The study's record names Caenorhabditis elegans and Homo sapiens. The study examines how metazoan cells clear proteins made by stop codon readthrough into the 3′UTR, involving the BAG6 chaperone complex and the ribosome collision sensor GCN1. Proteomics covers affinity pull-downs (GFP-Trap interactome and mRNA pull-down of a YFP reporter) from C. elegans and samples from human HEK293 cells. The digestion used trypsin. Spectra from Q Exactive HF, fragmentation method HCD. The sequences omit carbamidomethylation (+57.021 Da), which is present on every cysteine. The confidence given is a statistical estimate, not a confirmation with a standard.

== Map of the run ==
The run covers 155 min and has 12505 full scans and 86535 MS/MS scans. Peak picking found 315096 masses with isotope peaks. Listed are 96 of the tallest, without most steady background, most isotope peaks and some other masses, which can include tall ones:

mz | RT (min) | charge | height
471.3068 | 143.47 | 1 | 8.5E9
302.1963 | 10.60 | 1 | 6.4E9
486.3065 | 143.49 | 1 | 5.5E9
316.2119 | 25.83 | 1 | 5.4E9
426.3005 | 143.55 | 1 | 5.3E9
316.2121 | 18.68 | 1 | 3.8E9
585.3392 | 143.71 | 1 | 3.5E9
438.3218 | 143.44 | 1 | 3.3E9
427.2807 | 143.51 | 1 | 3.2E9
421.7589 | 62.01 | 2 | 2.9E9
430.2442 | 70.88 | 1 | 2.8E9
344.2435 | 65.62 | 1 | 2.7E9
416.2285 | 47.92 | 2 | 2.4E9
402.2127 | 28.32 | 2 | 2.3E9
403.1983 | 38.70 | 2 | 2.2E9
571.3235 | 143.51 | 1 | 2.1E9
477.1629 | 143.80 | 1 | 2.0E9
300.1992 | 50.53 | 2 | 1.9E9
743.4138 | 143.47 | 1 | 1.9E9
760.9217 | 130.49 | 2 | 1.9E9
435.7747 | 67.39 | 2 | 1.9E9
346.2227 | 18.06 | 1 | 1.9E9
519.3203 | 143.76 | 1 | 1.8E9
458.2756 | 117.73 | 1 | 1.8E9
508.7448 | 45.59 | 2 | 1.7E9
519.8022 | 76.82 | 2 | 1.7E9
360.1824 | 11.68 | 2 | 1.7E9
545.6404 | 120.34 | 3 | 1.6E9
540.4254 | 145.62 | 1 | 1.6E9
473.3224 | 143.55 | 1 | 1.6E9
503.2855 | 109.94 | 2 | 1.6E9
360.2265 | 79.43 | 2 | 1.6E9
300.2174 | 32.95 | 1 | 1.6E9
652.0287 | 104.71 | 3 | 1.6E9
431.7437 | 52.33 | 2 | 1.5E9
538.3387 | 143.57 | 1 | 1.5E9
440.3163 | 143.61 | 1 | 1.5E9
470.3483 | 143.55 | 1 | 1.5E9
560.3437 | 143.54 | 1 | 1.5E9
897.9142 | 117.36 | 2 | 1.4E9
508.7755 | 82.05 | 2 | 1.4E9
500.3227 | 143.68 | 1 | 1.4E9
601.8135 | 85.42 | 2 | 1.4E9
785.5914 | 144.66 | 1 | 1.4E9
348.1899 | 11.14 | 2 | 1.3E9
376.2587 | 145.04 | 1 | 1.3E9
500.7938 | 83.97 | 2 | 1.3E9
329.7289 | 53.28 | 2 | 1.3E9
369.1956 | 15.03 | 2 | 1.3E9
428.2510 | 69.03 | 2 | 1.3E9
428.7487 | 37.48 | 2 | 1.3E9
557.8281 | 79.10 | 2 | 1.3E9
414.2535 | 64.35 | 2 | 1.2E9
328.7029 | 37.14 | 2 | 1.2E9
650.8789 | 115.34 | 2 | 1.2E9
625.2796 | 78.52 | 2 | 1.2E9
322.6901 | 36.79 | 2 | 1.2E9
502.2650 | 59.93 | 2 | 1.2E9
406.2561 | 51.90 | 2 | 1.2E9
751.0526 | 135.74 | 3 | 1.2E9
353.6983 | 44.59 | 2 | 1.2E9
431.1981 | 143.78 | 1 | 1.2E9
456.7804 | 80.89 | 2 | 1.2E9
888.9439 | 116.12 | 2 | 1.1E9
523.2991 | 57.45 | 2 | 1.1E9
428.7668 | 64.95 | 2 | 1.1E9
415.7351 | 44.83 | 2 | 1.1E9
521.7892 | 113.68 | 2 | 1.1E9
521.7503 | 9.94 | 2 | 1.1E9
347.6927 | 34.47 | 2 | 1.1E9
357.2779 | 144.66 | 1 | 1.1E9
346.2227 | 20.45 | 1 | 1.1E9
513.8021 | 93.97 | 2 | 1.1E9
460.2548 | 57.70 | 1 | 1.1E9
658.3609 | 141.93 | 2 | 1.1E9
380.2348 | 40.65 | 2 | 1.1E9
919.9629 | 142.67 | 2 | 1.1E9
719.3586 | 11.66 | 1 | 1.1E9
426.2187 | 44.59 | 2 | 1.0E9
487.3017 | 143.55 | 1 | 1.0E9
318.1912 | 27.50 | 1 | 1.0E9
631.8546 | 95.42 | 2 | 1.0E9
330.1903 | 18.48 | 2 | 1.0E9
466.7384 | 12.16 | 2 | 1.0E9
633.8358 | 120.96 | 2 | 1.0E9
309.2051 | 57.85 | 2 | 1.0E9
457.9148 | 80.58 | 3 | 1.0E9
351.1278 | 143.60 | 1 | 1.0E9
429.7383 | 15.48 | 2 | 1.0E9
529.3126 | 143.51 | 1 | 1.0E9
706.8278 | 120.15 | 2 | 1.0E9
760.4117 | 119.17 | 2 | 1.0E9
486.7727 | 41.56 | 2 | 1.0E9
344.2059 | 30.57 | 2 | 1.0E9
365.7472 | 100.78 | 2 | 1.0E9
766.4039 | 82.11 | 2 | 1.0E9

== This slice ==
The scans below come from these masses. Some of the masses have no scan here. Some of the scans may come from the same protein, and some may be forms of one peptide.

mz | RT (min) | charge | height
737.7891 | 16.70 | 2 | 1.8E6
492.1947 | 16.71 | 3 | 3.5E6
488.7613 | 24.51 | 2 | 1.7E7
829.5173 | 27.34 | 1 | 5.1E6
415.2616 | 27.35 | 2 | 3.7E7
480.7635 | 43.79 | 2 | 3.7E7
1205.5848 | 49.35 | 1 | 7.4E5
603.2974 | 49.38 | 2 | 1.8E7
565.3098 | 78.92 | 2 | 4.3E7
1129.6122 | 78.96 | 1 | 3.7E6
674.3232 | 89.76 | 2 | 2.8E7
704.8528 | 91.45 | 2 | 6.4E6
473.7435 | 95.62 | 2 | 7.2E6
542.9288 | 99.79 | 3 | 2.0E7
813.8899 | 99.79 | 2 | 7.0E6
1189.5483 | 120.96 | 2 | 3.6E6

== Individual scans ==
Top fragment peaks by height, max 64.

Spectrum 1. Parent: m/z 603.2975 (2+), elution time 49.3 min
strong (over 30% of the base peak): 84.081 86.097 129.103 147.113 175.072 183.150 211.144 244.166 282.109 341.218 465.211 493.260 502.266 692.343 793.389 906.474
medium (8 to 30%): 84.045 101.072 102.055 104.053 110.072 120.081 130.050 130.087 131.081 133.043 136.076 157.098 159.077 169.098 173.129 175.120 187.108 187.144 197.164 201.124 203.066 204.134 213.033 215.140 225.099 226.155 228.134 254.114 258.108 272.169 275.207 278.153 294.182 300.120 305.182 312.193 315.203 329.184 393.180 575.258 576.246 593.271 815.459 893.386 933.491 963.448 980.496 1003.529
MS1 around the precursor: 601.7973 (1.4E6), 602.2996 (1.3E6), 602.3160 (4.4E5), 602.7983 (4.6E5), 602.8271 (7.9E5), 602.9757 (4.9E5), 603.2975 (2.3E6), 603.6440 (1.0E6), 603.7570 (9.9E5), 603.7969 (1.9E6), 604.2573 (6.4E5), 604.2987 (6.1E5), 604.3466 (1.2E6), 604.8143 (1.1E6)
Hits:
1. DSPLTVQCTGK | 0.99
Fragment ions: y1 (147.113), y2 (204.134), y3 (305.182), y4 (465.211), y5 (593.271), y6 (692.343), y7 (793.389), y8 (906.474), y9 (1003.529), y9^2+ (502.266), b2 (203.066), b3 (300.120), y1-18 (129.103), y1-17 (130.087), y2-17 (187.108), y5-18 (575.258), y5-17 (576.246), y9-18^2+ (493.260), b3-18 (282.109), a2 (175.072), int(TG-28) (131.081), int(TG) (159.077), int(TV-28) (173.129), int(PL-28) (183.150), int(LT-28) (187.144), int(TV) (201.124), int(PL) (211.144), int(LT) (215.140), int(VQ) (228.134), int(PLT-18) (294.182), int(PLT) (312.193), int(TVQ) (329.184), imm. Q-17 (84.045), imm. K-17 (84.081), imm. L/I (86.097), imm. Q (101.072), imm. C(cam) (133.043)

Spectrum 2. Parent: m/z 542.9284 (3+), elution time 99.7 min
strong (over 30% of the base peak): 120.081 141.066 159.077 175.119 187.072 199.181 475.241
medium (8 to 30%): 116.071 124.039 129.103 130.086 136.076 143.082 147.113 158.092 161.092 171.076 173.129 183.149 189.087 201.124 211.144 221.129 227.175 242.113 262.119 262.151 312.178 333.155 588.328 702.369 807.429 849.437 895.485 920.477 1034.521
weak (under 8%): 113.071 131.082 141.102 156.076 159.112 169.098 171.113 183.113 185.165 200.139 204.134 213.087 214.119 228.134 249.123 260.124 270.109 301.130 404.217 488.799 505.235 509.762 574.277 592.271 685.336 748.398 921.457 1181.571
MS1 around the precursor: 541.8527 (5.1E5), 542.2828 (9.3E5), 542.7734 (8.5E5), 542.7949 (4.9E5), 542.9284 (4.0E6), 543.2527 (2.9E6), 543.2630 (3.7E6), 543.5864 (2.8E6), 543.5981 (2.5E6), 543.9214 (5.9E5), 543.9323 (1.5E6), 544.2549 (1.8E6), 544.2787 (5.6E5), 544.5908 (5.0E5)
Hits:
1. GETGTFNAFNIYHR | 0.99
Fragment ions: y1 (175.119), y2 (312.178), y3 (475.241), y4 (588.328), y5 (702.369), y6 (849.437), y7 (920.477), y8 (1034.521), b2 (187.072), y1-17 (158.092), y5-17 (685.336), b3-18 (270.109), a2 (159.077), a3 (260.124), int(NI-28) (200.139), int(TF-28) (221.129), int(NI) (228.134), int(TF) (249.123), int(FN) (262.119), int(YH) (301.130), int(FNA) (333.155), imm. F (120.081), imm. Y (136.076)

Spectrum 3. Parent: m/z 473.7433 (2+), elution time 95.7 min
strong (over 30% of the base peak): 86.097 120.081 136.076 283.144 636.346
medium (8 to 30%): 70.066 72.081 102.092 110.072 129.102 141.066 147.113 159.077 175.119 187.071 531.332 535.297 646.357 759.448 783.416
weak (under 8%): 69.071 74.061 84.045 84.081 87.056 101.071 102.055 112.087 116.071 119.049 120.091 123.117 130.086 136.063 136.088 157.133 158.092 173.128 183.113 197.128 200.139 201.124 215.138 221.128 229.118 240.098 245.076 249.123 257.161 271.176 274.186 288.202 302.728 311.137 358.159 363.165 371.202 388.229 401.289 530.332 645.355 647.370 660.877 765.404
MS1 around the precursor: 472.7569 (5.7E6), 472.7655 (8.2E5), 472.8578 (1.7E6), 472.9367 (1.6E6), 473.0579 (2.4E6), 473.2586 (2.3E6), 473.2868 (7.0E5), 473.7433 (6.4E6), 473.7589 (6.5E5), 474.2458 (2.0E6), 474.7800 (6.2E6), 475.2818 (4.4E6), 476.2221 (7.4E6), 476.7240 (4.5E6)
Hits:
1. YFTFNVR | 0.99
Fragment ions: y1 (175.119), y2 (274.186), y3 (388.229), y4 (535.297), y5 (636.346), y6 (783.416), b2 (311.137), y1-17 (158.092), y2-17 (257.161), y3-17 (371.202), y6-18 (765.404), a2 (283.144), int(FT-28) (221.128), int(FT) (249.123), int(TFN) (363.165), imm. V (72.081), imm. T (74.061), imm. N (87.056), imm. R-17 (112.087), imm. F (120.081), imm. Y (136.076)

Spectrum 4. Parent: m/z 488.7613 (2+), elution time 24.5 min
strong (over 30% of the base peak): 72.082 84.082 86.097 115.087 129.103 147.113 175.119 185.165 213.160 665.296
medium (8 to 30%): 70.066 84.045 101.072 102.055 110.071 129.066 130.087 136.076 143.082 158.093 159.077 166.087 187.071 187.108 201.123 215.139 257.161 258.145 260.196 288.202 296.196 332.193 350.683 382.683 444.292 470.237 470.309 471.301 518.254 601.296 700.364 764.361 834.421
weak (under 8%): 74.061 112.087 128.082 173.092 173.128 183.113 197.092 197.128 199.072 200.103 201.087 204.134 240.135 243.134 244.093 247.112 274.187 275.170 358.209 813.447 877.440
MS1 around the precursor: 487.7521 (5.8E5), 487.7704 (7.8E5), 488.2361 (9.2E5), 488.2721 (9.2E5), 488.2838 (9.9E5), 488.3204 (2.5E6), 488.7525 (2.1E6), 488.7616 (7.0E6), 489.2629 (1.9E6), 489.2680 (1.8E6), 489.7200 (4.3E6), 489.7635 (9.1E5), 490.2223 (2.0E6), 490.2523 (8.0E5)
Hits:
1. VLVM[+15.9949]GEGQK | 0.99
Fragment ions: y1 (147.113), y2 (275.170), y3 (332.193), y5 (518.254), y6 (665.296), y7 (764.361), y7^2+ (382.683), y8 (877.440), b2 (213.160), y1-18 (129.103), y1-17 (130.087), y2-18 (257.161), y2-17 (258.145), y6-64 (601.296), y7-64 (700.364), y7-64^2+ (350.683), y8-64 (813.447), a2 (185.165), int(GE-28) (159.077), int(GE) (187.071), int(GEG) (244.093), int(VM[+15.9949]) (247.112), imm. V (72.082), imm. E-18 (84.045), imm. K-17 (84.082), imm. L/I (86.097), imm. Q (101.072), imm. E (102.055)

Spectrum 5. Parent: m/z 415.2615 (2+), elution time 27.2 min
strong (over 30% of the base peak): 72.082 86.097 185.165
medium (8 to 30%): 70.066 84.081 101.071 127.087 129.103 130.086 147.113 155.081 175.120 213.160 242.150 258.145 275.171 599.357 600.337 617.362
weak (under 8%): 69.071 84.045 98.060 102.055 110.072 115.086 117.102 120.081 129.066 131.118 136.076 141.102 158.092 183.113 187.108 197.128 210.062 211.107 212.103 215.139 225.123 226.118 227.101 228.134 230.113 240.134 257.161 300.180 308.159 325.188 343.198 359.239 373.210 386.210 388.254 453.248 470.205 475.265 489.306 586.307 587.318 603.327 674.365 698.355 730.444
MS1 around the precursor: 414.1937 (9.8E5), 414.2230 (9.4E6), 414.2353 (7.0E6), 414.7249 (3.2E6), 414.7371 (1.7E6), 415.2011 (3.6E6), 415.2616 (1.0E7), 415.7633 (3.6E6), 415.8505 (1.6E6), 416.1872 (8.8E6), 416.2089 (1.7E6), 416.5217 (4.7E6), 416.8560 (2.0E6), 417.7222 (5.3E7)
Hits:
1. VIQTIQK | 0.99
Fragment ions: y1 (147.113), y2 (275.171), y3 (388.254), y4 (489.306), y5 (617.362), y6 (730.444), b2 (213.160), y1-18 (129.103), y1-17 (130.086), y2-18 (257.161), y2-17 (258.145), y5-18 (599.357), y5-17 (600.337), y5-18^2+ (300.180), a2 (185.165), int(TI-18) (197.128), int(QT-18) (212.103), int(TI) (215.139), int(QT) (230.113), int(IQ) (242.150), int(IQT-18) (325.188), int(IQT) (343.198), imm. V (72.082), imm. Q-17 (84.045), imm. K-17 (84.081), imm. L/I (86.097), imm. Q (101.071)

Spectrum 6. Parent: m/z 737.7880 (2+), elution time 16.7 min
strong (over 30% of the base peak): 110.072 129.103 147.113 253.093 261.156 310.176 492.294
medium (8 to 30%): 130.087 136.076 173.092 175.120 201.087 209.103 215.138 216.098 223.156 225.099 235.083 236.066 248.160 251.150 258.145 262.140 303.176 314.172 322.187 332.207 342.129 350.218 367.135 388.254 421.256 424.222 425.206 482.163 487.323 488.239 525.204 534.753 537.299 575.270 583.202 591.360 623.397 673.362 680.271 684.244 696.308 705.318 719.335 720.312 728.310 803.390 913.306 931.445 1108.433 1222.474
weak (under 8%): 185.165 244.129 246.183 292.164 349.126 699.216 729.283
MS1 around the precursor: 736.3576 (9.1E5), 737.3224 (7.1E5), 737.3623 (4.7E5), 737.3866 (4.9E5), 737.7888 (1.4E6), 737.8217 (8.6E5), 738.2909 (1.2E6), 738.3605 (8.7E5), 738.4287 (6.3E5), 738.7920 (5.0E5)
Hits:
1. DHNDGN[+0.9840]CHVDYK | 0.90
Fragment ions: y1 (147.113), y2 (310.176), y3 (425.206), y9 (1108.433), y10 (1222.474), y11^2+ (680.271), b2 (253.093), b3 (367.135), b4 (482.163), b10^2+ (583.202), y1-18 (129.103), y1-17 (130.087), y2-18 (292.164), b2-18 (235.083), b3-18 (349.126), a2 (225.099), imm. H (110.072), imm. Y (136.076)

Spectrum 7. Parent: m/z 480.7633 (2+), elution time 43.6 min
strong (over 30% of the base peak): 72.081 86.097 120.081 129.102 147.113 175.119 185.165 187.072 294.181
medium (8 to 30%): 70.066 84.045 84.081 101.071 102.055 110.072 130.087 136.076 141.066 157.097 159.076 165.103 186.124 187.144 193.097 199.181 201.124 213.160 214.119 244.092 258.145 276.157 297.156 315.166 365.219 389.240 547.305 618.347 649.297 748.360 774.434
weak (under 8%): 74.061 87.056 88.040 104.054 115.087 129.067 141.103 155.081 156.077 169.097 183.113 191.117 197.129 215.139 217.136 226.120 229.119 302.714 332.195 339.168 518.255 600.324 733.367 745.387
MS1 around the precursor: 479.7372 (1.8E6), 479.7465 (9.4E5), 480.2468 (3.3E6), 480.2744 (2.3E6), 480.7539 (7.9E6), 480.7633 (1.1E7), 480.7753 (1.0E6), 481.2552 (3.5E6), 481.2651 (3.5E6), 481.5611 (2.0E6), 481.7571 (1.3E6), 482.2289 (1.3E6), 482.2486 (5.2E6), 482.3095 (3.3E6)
Compared with scan 4, this peptide measures about 16.00 Da lighter. The peaks in common include scan 4's b2, y1, y3 and y5. Moved by the same mass: that scan's y6 to 649.297, y7 to 748.360.
Hits:
1. VLVMGEGQK | 0.99
Fragment ions: y1 (147.113), y3 (332.195), y5 (518.255), y6 (649.297), y7 (748.360), b2 (213.160), y1-18 (129.102), y1-17 (130.087), y2-17 (258.145), y3-17 (315.166), a2 (185.165), int(GEG) (244.092), imm. V (72.081), imm. E-18 (84.045), imm. K-17 (84.081), imm. L/I (86.097), imm. Q (101.071), imm. E (102.055), imm. M (104.054)

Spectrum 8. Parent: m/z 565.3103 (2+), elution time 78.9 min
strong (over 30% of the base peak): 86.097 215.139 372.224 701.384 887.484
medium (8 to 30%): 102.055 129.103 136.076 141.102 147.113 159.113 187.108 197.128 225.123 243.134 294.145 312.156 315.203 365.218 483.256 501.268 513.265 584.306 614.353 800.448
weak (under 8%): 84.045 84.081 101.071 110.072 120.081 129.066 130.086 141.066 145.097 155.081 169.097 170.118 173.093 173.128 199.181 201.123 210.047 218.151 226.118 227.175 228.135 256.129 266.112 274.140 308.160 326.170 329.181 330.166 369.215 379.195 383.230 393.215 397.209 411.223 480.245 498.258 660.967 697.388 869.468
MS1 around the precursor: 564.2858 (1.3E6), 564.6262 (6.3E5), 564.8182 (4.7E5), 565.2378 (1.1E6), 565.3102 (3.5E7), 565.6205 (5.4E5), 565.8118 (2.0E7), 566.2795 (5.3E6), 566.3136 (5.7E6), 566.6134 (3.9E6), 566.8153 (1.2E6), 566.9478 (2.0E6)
Hits:
1. ELSVSIEGPAK | 0.99
Fragment ions: y1 (147.113), y2 (218.151), y3 (315.203), y4 (372.224), y5 (501.268), y6 (614.353), y7 (701.384), y8 (800.448), y9 (887.484), b2 (243.134), b3 (330.166), y1-18 (129.103), y1-17 (130.086), y2-17 (201.123), y5-18 (483.256), y9-18 (869.468), b2-18 (225.123), b3-18 (312.156), b4-18 (411.223), b5-18 (498.258), a1 (102.055), a2 (215.139), int(PA-28) (141.102), int(GP) (155.081), int(SV-28) (159.113), int(PA) (169.097), int(SV) (187.108), int(GPA) (226.118), int(SVS-18) (256.129), int(SVS) (274.140), int(IEGP) (397.209), imm. E-18 (84.045), imm. K-17 (84.081), imm. L/I (86.097)

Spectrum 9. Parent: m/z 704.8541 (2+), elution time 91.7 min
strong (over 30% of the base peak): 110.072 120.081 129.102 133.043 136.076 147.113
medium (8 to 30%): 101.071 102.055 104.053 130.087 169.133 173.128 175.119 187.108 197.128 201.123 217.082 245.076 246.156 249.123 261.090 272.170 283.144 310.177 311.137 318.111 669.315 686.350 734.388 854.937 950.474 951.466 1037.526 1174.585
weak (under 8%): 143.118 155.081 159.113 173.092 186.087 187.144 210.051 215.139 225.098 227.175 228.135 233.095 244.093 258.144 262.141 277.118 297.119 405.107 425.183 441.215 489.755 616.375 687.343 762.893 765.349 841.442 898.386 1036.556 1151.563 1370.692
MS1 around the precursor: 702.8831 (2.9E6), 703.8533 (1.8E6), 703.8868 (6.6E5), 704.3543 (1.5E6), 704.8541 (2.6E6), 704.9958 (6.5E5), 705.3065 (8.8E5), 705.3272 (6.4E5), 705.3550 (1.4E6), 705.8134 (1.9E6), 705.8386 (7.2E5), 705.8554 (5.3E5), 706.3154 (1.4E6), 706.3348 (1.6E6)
Hits:
1. MEGIHTLSVMYK | 0.99
Fragment ions: y1 (147.113), y2 (310.177), y3 (441.215), y7 (841.442), y8^2+ (489.755), b2 (261.090), b3 (318.111), y1-18 (129.102), y1-17 (130.087), b9-18 (950.474), a2 (233.095), imm. E (102.055), imm. M (104.053), imm. H (110.072), imm. Y (136.076)

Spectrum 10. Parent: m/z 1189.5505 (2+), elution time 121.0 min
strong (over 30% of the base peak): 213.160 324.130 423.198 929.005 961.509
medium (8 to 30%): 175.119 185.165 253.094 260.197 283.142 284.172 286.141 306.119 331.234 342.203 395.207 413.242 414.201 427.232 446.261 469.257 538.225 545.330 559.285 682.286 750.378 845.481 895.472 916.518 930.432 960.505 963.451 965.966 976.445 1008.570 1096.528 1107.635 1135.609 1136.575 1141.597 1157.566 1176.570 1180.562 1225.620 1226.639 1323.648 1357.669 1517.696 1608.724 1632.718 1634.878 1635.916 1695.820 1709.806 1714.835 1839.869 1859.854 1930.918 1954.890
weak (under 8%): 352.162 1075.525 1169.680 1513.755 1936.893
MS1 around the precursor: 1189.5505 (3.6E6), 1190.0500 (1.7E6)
Hits:
1. DAHVN[+0.9840]GSPFQFTVGSFSEGGAHK at M+1 | 0.90
Fragment ions: y2 (284.172), y5 (469.257), y10 (976.445), y11 (1075.525), y12 (1176.570), y13 (1323.648), y16 (1695.820), y18 (1839.869), y19 (1954.890), b3 (324.130), b4 (423.198), b5 (538.225), b7 (682.286), y4-17 (395.207), y19-18 (1936.893), b3-18 (306.119), int(HVN[+0.9840]) (352.162)

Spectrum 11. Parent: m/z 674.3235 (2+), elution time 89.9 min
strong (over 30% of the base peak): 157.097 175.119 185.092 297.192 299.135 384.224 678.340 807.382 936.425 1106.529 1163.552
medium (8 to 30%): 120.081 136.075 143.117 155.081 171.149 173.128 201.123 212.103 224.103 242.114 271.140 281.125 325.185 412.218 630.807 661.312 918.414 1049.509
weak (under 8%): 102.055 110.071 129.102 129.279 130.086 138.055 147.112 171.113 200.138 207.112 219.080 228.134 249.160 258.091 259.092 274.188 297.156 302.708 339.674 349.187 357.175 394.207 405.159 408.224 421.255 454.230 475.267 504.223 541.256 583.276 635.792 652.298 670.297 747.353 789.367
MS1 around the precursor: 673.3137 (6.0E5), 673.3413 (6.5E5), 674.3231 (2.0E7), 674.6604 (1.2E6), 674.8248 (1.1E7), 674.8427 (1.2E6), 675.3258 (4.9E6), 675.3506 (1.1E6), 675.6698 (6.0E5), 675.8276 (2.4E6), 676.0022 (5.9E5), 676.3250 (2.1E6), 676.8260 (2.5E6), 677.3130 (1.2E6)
Hits:
1. SPGGIEEPCFVR | 0.99
Fragment ions: y1 (175.119), y2 (274.188), y3 (421.255), y5 (678.340), y6 (807.382), y7 (936.425), y8 (1049.509), y9 (1106.529), y10 (1163.552), y11^2+ (630.807), b2 (185.092), b3 (242.114), b4 (299.135), b5 (412.218), b6 (541.256), y5-17 (661.312), y6-18 (789.367), y7-18 (918.414), b3-18 (224.103), b4-18 (281.125), b5-18 (394.207), b7-18 (652.298), a2 (157.097), a4 (271.140), a5 (384.224), int(GI-28) (143.117), int(PG) (155.081), int(GI) (171.113), int(PGG) (212.103), int(GGI) (228.134), int(PC) (258.091), int(EE) (259.092), int(PGGI) (325.185), int(GGIE) (357.175), int(PCF) (405.159), int(PGGIE) (454.230), int(PGGIEE) (583.276), imm. E (102.055), imm. F (120.081)

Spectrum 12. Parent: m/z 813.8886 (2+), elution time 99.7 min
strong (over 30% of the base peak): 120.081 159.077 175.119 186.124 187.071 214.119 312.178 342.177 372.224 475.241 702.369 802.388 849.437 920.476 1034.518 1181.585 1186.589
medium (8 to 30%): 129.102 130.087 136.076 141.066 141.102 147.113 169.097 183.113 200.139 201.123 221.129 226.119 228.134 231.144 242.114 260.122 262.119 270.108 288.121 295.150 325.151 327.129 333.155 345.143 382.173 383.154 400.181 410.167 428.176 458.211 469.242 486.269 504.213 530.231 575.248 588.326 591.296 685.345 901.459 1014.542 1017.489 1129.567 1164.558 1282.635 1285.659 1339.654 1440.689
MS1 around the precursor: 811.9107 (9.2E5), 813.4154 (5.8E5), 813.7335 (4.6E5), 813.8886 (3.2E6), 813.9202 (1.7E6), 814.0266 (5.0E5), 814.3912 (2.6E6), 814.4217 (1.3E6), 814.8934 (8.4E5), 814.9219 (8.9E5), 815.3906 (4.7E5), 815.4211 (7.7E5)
The same neutral mass as scan 2, in a different charge state and at about the same time. The peaks in common include that scan's y1, y2, y3, y4, y5, y6, y7 and y8.
Hits:
1. GETGTFNAFNIYHR | 0.99
Fragment ions: y1 (175.119), y2 (312.178), y3 (475.241), y4 (588.326), y5 (702.369), y6 (849.437), y7 (920.476), y8 (1034.518), y9 (1181.585), y9^2+ (591.296), y10 (1282.635), y11 (1339.654), b2 (187.071), b3 (288.121), b4 (345.143), y2-17 (295.150), y3-17 (458.211), y5-17 (685.345), y8-17 (1017.489), y9-17 (1164.558), b3-18 (270.108), b4-18 (327.129), b5-18 (428.176), b6-18 (575.248), a2 (159.077), a3 (260.122), int(NI-28) (200.139), int(NI) (228.134), int(FN) (262.119), int(FNA) (333.155), imm. F (120.081), imm. Y (136.076)

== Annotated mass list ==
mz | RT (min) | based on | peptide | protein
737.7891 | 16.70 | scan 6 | DHNDGN[+0.9840]CHVDYK | fln-1
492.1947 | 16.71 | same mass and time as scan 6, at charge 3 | DHNDGN[+0.9840]CHVDYK | fln-1
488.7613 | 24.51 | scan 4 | VLVM[+15.9949]GEGQK | fln-1
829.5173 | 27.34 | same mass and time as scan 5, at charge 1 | VIQTIQK | fln-1
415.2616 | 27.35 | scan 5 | VIQTIQK | fln-1
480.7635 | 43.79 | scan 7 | VLVMGEGQK | fln-1
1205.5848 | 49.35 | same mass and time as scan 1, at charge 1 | DSPLTVQCTGK | fln-1
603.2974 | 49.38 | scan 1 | DSPLTVQCTGK | fln-1
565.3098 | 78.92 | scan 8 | ELSVSIEGPAK | fln-1
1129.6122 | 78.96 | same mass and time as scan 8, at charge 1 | ELSVSIEGPAK | fln-1
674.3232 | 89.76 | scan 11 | SPGGIEEPCFVR | fln-1
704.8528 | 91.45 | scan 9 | MEGIHTLSVMYK | fln-1
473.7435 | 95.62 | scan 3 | YFTFNVR | fln-1
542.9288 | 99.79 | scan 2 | GETGTFNAFNIYHR | fln-1
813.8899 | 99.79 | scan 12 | GETGTFNAFNIYHR | fln-1
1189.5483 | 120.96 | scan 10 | DAHVN[+0.9840]GSPFQFTVGSFSEGGAHK at M+1 | fln-1

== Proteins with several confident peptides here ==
- Scans 1, 2, 3, 4, 5, 6, 7, 8, 9, 10, 11 and 12: 10 peptides of Calponin-homology (CH) domain-containing protein (fln-1, U4PR92). These scans cover residues 1402-1408, 1510-1520, 1563-1571, 1601-1612, 1739-1749, 1754-1760, 1820-1854, 1865-1878 and 1901-1912 of its 2257 residues.